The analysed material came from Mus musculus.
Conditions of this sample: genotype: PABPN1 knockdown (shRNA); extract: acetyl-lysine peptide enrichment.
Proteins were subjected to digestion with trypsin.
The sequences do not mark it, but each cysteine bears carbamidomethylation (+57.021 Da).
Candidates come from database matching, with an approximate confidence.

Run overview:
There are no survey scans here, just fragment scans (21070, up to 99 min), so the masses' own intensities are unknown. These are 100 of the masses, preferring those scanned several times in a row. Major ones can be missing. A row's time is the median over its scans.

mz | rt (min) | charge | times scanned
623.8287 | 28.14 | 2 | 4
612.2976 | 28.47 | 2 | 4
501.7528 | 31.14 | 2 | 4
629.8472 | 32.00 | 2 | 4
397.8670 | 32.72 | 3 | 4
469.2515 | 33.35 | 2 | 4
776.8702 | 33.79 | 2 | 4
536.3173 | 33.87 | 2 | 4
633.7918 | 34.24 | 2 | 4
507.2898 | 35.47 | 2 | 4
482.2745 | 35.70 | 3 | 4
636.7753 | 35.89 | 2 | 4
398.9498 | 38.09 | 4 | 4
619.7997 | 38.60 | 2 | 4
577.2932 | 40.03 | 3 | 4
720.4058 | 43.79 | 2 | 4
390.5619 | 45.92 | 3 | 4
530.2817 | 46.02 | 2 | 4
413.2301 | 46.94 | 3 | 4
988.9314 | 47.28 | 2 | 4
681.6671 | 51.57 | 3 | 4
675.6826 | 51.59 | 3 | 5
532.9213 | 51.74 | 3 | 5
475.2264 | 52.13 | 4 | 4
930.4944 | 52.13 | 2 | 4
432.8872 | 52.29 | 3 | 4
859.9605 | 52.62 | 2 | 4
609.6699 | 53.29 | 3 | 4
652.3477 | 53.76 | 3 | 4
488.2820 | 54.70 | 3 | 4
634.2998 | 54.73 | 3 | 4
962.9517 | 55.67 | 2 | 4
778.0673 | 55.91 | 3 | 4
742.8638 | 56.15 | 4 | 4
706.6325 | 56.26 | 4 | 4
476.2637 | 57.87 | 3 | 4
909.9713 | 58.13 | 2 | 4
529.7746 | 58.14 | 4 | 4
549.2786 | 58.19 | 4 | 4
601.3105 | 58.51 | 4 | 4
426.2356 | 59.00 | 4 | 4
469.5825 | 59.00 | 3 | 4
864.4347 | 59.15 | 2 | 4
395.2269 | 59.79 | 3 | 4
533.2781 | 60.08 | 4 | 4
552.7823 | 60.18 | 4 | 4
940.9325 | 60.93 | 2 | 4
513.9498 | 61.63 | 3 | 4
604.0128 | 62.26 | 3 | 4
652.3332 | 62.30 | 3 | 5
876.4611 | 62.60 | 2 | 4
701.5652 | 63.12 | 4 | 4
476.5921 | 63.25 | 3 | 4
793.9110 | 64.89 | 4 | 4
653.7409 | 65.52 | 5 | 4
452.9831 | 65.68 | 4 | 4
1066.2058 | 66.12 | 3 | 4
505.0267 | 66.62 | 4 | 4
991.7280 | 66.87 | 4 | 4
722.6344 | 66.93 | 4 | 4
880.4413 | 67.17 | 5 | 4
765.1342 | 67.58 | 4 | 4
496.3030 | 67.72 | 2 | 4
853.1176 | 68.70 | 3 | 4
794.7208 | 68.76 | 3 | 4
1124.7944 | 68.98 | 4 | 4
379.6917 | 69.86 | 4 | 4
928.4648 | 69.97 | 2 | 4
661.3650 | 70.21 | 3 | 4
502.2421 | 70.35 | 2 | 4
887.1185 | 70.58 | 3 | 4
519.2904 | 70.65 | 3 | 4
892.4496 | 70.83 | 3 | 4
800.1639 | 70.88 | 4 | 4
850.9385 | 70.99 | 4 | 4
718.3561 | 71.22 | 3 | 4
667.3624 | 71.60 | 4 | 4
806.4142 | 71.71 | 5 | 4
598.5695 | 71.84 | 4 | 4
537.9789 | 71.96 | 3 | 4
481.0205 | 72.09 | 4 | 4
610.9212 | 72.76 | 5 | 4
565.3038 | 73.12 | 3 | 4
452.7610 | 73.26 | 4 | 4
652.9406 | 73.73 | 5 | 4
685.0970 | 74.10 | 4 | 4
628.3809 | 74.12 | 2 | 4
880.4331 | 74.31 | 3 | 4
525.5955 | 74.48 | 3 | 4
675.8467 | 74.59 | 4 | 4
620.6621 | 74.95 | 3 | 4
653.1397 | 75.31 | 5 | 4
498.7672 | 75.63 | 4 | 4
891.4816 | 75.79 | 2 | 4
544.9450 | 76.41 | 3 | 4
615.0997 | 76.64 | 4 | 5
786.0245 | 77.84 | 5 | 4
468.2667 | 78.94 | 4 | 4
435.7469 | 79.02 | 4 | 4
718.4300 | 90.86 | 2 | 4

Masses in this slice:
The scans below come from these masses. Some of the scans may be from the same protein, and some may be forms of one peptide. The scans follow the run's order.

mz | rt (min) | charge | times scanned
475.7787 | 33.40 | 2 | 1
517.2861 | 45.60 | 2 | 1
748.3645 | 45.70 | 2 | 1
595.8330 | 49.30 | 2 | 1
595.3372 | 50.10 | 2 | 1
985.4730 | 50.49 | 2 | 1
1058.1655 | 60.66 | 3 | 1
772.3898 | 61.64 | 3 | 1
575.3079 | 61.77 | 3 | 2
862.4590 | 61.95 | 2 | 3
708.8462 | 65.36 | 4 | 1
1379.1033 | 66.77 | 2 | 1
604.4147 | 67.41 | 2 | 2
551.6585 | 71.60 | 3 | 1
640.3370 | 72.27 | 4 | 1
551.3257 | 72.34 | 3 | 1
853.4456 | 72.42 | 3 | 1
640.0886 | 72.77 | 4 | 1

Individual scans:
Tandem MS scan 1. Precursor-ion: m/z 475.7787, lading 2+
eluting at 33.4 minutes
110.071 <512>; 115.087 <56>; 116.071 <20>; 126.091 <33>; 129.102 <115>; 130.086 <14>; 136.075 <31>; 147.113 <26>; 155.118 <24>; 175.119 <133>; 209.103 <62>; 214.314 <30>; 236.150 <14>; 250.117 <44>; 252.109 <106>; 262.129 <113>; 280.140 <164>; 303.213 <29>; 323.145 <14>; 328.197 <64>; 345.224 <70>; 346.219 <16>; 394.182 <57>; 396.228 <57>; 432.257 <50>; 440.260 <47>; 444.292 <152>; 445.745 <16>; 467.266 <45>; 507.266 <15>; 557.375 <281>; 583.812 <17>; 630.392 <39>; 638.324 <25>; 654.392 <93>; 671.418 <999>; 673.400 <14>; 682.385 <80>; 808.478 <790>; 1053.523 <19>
Candidate sequences:
- AAHNLVK(+42.01)R [99%]
Source protein: ATP-dependent 6-phosphofructokinase, muscle type (Pfkm, P47857)
Assignments:
110.071 → Imm-H
115.087 → a2
126.091 → Imm-K(ac)-17
175.119 → y1
209.103 → int AH
252.109 → int HN
262.129 → b3-18
280.140 → b3
323.145 → int AHN
328.197 → y2-17
345.224 → y2
394.182 → b4
396.228 → y6-17^2+
440.260 → y7^2+
444.292 → y3
467.266 → prec-17^2+
507.266 → b5
557.375 → y4
654.392 → y5-17
671.418 → y5
808.478 → y6

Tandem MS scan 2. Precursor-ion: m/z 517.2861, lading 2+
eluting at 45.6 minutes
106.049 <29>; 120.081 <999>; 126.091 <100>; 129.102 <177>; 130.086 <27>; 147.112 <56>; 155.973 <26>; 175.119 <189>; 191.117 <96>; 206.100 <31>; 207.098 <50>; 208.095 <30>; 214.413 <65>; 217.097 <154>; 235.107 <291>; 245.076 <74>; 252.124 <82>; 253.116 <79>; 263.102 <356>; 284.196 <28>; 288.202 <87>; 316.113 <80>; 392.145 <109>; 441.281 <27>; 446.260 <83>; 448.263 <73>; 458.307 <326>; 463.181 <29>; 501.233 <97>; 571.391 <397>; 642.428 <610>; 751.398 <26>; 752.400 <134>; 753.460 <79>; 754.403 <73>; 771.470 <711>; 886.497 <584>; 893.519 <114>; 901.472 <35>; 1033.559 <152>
Candidate sequences:
- FDEAIK(+42.01)LR [99%]
Source protein: ATP-dependent 6-phosphofructokinase, muscle type (Pfkm, P47857)
Assignments:
120.081 → Imm-F
126.091 → Imm-K(ac)-17
175.119 → y1
235.107 → a2
245.076 → int DE
263.102 → b2
284.196 → int IK(+42.01)
288.202 → y2
316.113 → int DEA
392.145 → b3
441.281 → y3-17
458.307 → y3
463.181 → b4
571.391 → y4
642.428 → y5
753.460 → y6-18
771.470 → y6
886.497 → y7
1033.559 → prec

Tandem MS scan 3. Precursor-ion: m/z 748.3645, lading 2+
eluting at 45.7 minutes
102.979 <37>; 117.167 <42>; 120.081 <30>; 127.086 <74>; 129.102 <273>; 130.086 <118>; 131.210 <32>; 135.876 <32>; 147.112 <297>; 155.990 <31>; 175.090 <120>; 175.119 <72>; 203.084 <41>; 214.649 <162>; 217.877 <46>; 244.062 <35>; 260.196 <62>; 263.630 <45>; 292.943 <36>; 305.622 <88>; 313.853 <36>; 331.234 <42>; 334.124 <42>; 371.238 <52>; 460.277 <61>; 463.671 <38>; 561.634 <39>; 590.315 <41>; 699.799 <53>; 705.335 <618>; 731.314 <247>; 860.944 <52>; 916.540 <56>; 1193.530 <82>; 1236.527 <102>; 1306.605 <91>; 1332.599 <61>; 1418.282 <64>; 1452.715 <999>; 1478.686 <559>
Candidate sequences:
- AMDEK(+42.01)RFDEAIK as its M+1 isotope [75%]
Source protein: ATP-dependent 6-phosphofructokinase, muscle type (Pfkm, P47857), if the peptide is right
Assignments:
120.081 → Imm-F
129.102 → y1-18
130.086 → y1-17
147.112 → y1
175.090 → a2
203.084 → b2
260.196 → y2
331.234 → y3
460.277 → y4

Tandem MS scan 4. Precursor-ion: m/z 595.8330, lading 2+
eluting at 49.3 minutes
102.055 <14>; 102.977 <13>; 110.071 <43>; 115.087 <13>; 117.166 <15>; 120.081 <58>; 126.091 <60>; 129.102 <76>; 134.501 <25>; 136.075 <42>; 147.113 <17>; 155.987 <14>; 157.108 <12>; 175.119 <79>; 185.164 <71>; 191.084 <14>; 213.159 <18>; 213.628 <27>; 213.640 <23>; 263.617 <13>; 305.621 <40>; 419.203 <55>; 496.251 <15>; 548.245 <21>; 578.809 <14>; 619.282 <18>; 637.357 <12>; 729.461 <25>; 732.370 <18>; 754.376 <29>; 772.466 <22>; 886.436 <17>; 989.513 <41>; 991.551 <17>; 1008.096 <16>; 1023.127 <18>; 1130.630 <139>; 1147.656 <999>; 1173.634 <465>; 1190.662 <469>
Candidate sequences:
- RFDEAIK(+42.01)LR as its M+1 isotope [65%]
Source protein: ATP-dependent 6-phosphofructokinase, muscle type (Pfkm, P47857), if the peptide is right
Assignments:
102.055 → Imm-E
120.081 → Imm-F
126.091 → Imm-K(ac)-17
157.108 → y1-18
175.119 → y1
419.203 → b3
548.245 → b4
619.282 → b5
732.370 → b6

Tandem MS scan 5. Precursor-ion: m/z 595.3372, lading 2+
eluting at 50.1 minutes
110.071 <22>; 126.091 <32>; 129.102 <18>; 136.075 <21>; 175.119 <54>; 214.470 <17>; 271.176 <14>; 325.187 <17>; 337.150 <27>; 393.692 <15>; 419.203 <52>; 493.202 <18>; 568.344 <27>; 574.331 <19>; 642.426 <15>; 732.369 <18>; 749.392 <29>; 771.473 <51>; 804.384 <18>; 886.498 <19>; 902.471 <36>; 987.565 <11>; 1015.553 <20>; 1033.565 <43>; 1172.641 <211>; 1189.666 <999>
Relative to scan 2, the neutral mass is about 156.10 Da heavier. Shared peaks include that scan's y1, y5, y6 and y7. Moved by the same mass: that scan's b2 to 419.203 (b3 here).
Candidate sequences:
- RFDEAIK(+42.01)LR [99%]
Source protein: ATP-dependent 6-phosphofructokinase, muscle type (Pfkm, P47857)
Assignments:
126.091 → Imm-K(ac)-17
175.119 → y1
271.176 → y2-17
419.203 → b3
642.426 → y5
732.369 → b6
771.473 → y6
886.498 → y7
902.471 → b7
987.565 → a8
1015.553 → b8
1033.565 → y8
1189.666 → prec

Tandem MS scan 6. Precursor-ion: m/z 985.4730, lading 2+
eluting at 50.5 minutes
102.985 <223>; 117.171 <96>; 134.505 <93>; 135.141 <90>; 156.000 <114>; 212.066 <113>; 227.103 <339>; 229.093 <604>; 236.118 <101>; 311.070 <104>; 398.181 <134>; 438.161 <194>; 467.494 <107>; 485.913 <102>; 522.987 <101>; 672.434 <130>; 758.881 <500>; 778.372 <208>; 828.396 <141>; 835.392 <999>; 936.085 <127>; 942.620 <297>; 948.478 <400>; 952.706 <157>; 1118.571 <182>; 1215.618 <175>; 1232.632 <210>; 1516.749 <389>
Candidate sequences:
- NNPEPWNK(+42.01)LGPNEQYK [90%]
Source protein: Cytochrome c oxidase subunit NDUFA4 (Ndufa4, Q62425)
Assignments:
212.066 → b2-17
227.103 → int PE
229.093 → b2
398.181 → int PWN
438.161 → b4-17
778.372 → y6
835.392 → y7
948.478 → y8
1232.632 → y10

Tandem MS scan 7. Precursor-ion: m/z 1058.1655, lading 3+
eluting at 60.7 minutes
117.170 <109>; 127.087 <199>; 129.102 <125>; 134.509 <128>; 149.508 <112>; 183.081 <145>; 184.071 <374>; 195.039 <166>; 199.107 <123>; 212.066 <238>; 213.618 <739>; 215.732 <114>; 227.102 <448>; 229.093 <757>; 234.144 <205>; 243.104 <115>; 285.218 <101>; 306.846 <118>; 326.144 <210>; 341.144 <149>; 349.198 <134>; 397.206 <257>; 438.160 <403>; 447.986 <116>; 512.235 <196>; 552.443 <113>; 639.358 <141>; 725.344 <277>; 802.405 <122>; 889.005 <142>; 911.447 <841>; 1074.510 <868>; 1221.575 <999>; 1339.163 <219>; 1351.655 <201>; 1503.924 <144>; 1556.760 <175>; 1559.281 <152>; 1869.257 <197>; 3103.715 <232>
Candidate sequences:
- NNPEPWNKLGPNEQYK(+42.01)FYSVNVDYSK [55%]
- NNPEPWNK(+42.01)LGPNEQYKFYSVNVDYSK [35%]
Source protein: Cytochrome c oxidase subunit NDUFA4 (Ndufa4, Q62425)
Assignments (best match):
129.102 → y1-18
199.107 → y3^2+
212.066 → b2-17
227.102 → int PE
229.093 → b2
234.144 → y2
326.144 → b3
341.144 → int NPE
397.206 → y3
438.160 → b4-17
512.235 → y4
639.358 → int PWNKL
725.344 → y6
911.447 → y8
1074.510 → y9
1221.575 → y10

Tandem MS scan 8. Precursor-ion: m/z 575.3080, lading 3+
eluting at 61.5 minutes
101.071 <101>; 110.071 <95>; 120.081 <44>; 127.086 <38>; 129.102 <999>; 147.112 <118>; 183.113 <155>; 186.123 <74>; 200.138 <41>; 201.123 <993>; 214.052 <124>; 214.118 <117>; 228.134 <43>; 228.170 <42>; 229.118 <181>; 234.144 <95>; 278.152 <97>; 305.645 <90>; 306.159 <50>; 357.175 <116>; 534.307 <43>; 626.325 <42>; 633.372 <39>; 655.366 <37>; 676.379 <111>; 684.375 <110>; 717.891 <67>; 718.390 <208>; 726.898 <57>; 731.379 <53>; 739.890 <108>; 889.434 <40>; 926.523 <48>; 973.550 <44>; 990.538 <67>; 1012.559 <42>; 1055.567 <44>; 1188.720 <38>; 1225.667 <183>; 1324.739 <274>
Candidate sequences:
- DLQVNVEHLVQK(+43.01)MK [40%]
Source protein: ATP-dependent 6-phosphofructokinase, muscle type (Pfkm, P47857), if the peptide is right
Assignments:
101.071 → Imm-Q
110.071 → Imm-H
129.102 → y1-18
147.112 → y1
201.123 → a2
229.118 → b2
278.152 → y2
357.175 → b3
626.325 → y10-17^2+
676.379 → y5
684.375 → y11^2+
739.890 → y12-17^2+
926.523 → y7
1055.567 → y8

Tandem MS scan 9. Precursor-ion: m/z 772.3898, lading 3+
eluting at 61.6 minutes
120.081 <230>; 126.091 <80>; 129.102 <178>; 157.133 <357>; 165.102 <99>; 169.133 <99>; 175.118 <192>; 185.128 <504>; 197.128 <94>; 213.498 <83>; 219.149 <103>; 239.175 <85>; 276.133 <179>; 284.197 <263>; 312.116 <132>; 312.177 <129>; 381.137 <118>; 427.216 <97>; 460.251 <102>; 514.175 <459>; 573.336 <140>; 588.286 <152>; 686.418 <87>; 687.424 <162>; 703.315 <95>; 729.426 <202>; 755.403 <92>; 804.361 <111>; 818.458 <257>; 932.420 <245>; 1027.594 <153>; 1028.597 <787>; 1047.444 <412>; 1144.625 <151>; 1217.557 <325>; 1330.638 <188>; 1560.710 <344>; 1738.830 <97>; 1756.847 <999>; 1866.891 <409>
Candidate sequences:
- ALVFQPVTELK(+42.01)DQTDFEHR [99%]
Source protein: ATP-dependent 6-phosphofructokinase, muscle type (Pfkm, P47857)
Assignments:
120.081 → Imm-F
126.091 → Imm-K(ac)-17
157.133 → a2
169.133 → int PV-28
175.118 → y1
185.128 → b2
197.128 → int PV
276.133 → int FQ
284.197 → b3
312.177 → y2
427.216 → int PVTE
588.286 → y4
703.315 → y5
804.361 → y6
932.420 → y7
1047.444 → y8
1217.557 → y9
1330.638 → y10
1738.830 → y14-18
1756.847 → y14
1866.891 → y15-18

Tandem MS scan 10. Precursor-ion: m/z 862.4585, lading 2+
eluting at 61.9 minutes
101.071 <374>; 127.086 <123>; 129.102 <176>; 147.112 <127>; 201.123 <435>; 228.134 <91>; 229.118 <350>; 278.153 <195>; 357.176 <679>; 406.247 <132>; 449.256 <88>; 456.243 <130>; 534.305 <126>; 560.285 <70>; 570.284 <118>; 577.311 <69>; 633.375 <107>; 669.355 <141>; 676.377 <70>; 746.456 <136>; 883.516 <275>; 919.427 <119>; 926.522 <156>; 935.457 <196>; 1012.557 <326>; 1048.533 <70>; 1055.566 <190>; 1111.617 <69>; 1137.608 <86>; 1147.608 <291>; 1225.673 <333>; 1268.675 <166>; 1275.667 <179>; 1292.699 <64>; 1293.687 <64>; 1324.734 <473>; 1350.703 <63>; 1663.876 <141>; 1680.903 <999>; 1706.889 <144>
Candidate sequences:
- DLQVNVEHLVQK(+43.01)MK [90%]
Source protein: ATP-dependent 6-phosphofructokinase, muscle type (Pfkm, P47857)
Assignments:
101.071 → Imm-Q
129.102 → y1-18
147.112 → y1
201.123 → a2
228.134 → int QV
229.118 → b2
278.153 → y2
357.176 → b3
449.256 → y3
456.243 → b4
560.285 → y4-17
570.284 → b5
577.311 → y4
669.355 → b6
676.377 → y5
926.522 → y7
935.457 → b8
1048.533 → b9
1055.566 → y8
1137.608 → y9-17
1147.608 → b10
1268.675 → y10
1275.667 → b11

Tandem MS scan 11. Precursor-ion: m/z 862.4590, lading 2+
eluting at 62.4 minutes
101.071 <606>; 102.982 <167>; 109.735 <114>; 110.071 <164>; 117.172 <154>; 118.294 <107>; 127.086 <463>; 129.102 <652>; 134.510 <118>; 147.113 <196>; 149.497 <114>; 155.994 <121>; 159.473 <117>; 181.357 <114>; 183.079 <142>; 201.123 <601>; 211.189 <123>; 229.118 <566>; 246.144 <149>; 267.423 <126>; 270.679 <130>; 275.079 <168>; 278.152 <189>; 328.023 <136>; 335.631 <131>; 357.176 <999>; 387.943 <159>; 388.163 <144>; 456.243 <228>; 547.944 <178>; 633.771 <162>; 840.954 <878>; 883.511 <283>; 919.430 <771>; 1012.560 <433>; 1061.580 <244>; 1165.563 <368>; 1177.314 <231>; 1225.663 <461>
Candidate sequences:
- DLQVNVEHLVQK(+42.01)MK as its M+1 isotope [50%]
Source protein: ATP-dependent 6-phosphofructokinase, muscle type (Pfkm, P47857), if the peptide is right
Assignments:
101.071 → Imm-Q
110.071 → Imm-H
129.102 → y1-18
147.113 → y1
201.123 → a2
229.118 → b2
278.152 → y2
357.176 → b3
456.243 → b4

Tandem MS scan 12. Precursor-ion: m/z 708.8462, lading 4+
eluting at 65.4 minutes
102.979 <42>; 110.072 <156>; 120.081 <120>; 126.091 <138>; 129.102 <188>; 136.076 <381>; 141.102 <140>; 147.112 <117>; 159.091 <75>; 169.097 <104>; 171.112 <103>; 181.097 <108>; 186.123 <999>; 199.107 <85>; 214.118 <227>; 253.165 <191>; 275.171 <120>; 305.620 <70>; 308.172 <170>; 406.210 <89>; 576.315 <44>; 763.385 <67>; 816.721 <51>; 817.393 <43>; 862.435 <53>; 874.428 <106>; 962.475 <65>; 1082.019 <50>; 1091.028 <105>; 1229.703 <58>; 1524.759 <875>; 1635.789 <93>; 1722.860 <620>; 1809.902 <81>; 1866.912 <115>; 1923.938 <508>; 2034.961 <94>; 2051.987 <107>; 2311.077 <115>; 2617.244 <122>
Candidate sequences:
- NVLGHMQQGGSPTPFDRNFATK(+42.01)MGAK as its M+1 isotope [95%]
Source protein: ATP-dependent 6-phosphofructokinase, muscle type (Pfkm, P47857)
Assignments:
110.072 → Imm-H
120.081 → Imm-F
126.091 → Imm-K(ac)-17
129.102 → y1-18
147.112 → y1
171.112 → int LG
181.097 → int PT-18
186.123 → a2
199.107 → int PT
214.118 → b2
275.171 → y3
308.172 → int LGH
406.210 → y4
576.315 → y5
816.721 → y22^3+
962.475 → y18^2+
1082.019 → y20-17^2+
1524.759 → y13
1722.860 → y15
1809.902 → y16
1866.912 → y17
1923.938 → y18
2034.961 → y19-17
2051.987 → y19
2311.077 → y21

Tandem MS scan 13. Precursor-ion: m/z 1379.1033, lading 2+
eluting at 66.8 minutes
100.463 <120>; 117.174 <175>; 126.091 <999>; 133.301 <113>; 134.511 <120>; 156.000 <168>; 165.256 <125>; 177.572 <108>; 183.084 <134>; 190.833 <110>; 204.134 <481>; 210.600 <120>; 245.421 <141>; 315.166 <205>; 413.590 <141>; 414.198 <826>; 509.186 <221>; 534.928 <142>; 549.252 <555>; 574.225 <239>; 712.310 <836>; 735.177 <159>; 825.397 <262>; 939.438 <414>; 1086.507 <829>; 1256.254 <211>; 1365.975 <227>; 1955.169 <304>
Candidate sequences:
- NEK(+42.01)CNENYTTDFIFNLYSEEGK [90%]
Source protein: ATP-dependent 6-phosphofructokinase, muscle type (Pfkm, P47857)
Assignments:
126.091 → Imm-K(ac)-17
204.134 → y2
315.166 → y3-18
414.198 → b3
509.186 → int YSEE
549.252 → y5
574.225 → b4
712.310 → y6
825.397 → y7
939.438 → y8
1086.507 → y9

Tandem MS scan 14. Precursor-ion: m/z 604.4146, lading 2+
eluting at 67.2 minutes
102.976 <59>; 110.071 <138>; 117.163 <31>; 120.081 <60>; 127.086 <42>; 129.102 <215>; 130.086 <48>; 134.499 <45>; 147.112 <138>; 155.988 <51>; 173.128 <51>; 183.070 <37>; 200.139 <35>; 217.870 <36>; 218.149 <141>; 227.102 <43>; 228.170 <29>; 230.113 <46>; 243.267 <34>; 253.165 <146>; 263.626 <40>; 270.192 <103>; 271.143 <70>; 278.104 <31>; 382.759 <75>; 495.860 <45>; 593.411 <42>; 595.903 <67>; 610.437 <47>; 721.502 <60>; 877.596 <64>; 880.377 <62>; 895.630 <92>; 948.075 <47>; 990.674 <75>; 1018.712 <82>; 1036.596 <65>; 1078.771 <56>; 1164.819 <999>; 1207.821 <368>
Candidate sequences:
- LRPILK(+43.01)ILAK [85%]
Source protein: ATP-dependent 6-phosphofructokinase, muscle type (Pfkm, P47857)
Assignments:
129.102 → y1-18
130.086 → y1-17
147.112 → y1
200.139 → y2-18
218.149 → y2
253.165 → b2-17
270.192 → b2
382.759 → b6^2+
593.411 → b5
595.903 → prec-17^2+
877.596 → b7
990.674 → b8
1207.821 → prec

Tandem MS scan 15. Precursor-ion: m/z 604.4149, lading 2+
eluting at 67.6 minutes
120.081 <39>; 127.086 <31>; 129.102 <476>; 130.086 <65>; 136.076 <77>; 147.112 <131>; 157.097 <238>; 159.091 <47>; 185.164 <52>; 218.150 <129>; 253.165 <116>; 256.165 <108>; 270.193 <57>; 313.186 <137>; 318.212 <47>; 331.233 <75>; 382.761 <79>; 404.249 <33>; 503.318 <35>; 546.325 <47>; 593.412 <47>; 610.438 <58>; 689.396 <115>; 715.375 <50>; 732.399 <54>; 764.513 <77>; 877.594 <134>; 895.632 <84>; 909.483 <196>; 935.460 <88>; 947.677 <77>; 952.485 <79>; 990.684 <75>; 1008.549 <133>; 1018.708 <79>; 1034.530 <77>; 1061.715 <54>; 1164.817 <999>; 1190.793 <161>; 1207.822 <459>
Same precursor as scan 14 and at about the same time. Shared peaks include scan 14's b2, b5, b6^2+, b7, b8, y1 and y2.
Candidate sequences:
- LRPILK(+43.01)ILAK [90%]
Source protein: ATP-dependent 6-phosphofructokinase, muscle type (Pfkm, P47857)
Assignments:
129.102 → y1-18
130.086 → y1-17
147.112 → y1
218.150 → y2
253.165 → b2-17
270.193 → b2
331.233 → y3
382.761 → b6^2+
593.412 → b5
764.513 → b6
877.594 → b7
990.684 → b8
1061.715 → b9
1207.822 → prec

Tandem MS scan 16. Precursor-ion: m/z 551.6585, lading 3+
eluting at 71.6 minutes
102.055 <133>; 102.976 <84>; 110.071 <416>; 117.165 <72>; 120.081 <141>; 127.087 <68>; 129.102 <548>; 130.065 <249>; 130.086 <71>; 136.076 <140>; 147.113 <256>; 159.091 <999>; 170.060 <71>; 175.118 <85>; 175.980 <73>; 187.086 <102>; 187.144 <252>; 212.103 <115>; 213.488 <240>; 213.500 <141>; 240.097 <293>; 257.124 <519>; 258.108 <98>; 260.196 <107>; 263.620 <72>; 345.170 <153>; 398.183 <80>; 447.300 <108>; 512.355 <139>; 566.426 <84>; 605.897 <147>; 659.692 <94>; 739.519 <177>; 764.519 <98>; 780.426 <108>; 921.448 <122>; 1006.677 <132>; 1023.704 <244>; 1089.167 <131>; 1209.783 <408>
Candidate sequences:
- EQWWLK(+42.01)LRPILK as its M+1 isotope [70%]
Source protein: ATP-dependent 6-phosphofructokinase, muscle type (Pfkm, P47857), if the peptide is right
Assignments:
102.055 → a1
129.102 → y1-18
130.086 → y1-17
147.113 → y1
159.091 → Imm-W
187.144 → y3^2+
240.097 → b2-18
258.108 → b2
260.196 → y2
739.519 → y6

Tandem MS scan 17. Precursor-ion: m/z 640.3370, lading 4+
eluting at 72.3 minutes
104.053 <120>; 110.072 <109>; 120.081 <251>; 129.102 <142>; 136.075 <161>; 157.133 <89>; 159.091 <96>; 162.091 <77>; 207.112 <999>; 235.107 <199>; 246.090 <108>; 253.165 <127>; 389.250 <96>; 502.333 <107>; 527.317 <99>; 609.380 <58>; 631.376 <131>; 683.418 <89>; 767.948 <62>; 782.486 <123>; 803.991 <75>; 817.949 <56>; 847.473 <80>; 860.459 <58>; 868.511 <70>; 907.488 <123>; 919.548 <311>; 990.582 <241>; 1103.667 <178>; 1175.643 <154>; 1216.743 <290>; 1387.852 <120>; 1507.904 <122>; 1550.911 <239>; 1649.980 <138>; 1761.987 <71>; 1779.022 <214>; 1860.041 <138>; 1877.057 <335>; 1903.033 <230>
Candidate sequences: no reliable match

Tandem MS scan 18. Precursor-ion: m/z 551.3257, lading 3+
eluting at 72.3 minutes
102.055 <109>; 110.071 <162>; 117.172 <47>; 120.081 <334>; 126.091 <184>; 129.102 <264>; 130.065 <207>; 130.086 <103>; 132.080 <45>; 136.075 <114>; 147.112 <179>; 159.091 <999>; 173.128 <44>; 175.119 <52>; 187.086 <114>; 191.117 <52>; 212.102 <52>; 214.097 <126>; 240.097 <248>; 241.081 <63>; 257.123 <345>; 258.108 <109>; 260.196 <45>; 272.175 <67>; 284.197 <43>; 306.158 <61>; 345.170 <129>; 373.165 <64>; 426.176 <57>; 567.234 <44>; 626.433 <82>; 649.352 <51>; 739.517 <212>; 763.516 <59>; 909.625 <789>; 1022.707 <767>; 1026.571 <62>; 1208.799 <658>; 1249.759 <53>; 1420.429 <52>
Candidate sequences:
- EQWWLK(+42.01)LRPILK [99%]
Source protein: ATP-dependent 6-phosphofructokinase, muscle type (Pfkm, P47857)
Assignments:
102.055 → a1
126.091 → Imm-K(ac)-17
129.102 → y1-18
130.086 → y1-17
147.112 → y1
159.091 → Imm-W
240.097 → b2-18
241.081 → b2-17
258.108 → b2
260.196 → y2
284.197 → int LK(+42.01)
345.170 → int WW-28
373.165 → int WW
426.176 → b3-18
626.433 → y5
739.517 → y6
909.625 → y7
1022.707 → y8

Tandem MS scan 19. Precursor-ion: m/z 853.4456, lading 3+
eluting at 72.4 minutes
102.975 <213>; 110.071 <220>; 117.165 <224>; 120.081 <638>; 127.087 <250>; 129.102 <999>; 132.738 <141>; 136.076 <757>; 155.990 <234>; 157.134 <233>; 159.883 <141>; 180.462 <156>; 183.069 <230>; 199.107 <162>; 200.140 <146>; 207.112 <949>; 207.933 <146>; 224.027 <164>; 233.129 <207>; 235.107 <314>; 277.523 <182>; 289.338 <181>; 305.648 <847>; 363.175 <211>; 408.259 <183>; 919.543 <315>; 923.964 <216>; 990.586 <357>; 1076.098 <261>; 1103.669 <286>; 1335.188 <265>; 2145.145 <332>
Candidate sequences:
- SFMN(+0.98)NWEVYK(+42.01)LLAHVRPPVSK [20%]
- SFMNNWEVYK(+42.01)LLAHVRPPVSK as its M+1 isotope [20%]
- SFMNN(+0.98)WEVYK(+42.01)LLAHVRPPVSK [15%]
Source protein: ATP-dependent 6-phosphofructokinase, muscle type (Pfkm, P47857), if the peptide is right
Assignments (best match):
110.071 → Imm-H
120.081 → Imm-F
129.102 → y1-18
136.076 → Imm-Y
207.112 → a2
235.107 → b2
919.543 → y8
990.586 → y9
1103.669 → y10

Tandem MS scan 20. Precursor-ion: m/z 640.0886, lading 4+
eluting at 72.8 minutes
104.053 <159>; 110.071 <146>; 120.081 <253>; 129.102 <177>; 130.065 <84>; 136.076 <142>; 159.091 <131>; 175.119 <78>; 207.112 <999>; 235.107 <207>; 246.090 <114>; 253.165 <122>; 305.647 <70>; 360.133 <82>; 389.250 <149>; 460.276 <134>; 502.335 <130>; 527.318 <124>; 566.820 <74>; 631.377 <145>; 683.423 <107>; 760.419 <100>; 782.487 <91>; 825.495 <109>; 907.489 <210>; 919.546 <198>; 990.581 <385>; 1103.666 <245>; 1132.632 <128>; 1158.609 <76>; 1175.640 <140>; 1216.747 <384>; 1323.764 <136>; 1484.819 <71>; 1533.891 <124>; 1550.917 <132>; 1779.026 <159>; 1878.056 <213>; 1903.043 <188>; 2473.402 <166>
Candidate sequences:
- SFMNNWEVYK(+42.01)LLAHVRPPVSK [90%]
Source protein: ATP-dependent 6-phosphofructokinase, muscle type (Pfkm, P47857)
Assignments:
104.053 → Imm-M
110.071 → Imm-H
120.081 → Imm-F
129.102 → y1-18
136.076 → Imm-Y
159.091 → Imm-W
207.112 → a2
235.107 → b2
246.090 → int MN
360.133 → int MNN
460.276 → y8^2+
527.318 → y5
683.423 → y6
782.487 → y7
919.546 → y8
990.581 → y9
1103.666 → y10
1216.747 → y11

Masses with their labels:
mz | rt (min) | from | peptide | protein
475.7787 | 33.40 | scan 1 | AAHNLVK(+42.01)R | Pfkm
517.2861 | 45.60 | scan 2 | FDEAIK(+42.01)LR | Pfkm
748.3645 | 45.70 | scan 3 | AMDEK(+42.01)RFDEAIK as its M+1 isotope (uncertain) | Pfkm, if the peptide is right
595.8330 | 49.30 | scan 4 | RFDEAIK(+42.01)LR as its M+1 isotope (uncertain) | Pfkm, if the peptide is right
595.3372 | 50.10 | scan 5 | RFDEAIK(+42.01)LR | Pfkm
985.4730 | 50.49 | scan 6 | NNPEPWNK(+42.01)LGPNEQYK | Ndufa4
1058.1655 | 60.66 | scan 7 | NNPEPWNKLGPNEQYK(+42.01)FYSVNVDYSK (site uncertain) | Ndufa4
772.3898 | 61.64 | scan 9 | ALVFQPVTELK(+42.01)DQTDFEHR | Pfkm
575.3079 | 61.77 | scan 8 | DLQVNVEHLVQK(+43.01)MK (only a guess) | Pfkm, if the peptide is right
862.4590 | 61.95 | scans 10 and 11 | DLQVNVEHLVQK(+43.01)MK | Pfkm
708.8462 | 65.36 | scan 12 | NVLGHMQQGGSPTPFDRNFATK(+42.01)MGAK as its M+1 isotope | Pfkm
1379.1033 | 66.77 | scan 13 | NEK(+42.01)CNENYTTDFIFNLYSEEGK | Pfkm
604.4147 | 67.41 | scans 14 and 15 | LRPILK(+43.01)ILAK | Pfkm
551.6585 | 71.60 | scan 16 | EQWWLK(+42.01)LRPILK as its M+1 isotope (uncertain) | Pfkm, if the peptide is right
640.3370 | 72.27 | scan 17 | unknown | -
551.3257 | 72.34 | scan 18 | EQWWLK(+42.01)LRPILK | Pfkm
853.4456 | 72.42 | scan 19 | SFMN(+0.98)NWEVYK(+42.01)LLAHVRPPVSK (only a guess) | Pfkm, if the peptide is right
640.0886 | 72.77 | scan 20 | SFMNNWEVYK(+42.01)LLAHVRPPVSK | Pfkm

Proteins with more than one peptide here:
- Scans 1, 2, 5, 9, 10, 12, 13, 14, 15, 18 and 20: 10 peptides of ATP-dependent 6-phosphofructokinase, muscle type (Pfkm, P47857). These scans cover residues 101-108, 366-374, 377-397, 604-617, 628-649, 657-682, 717-735 and 739-754 of its 780 residues. Scans 3, 4, 8, 11, 16 and 19 may belong here too.
- Scans 6 and 7: 2 peptides of Cytochrome c oxidase subunit NDUFA4 (Ndufa4, Q62425). These scans cover residues 49-74 of its 82 residues.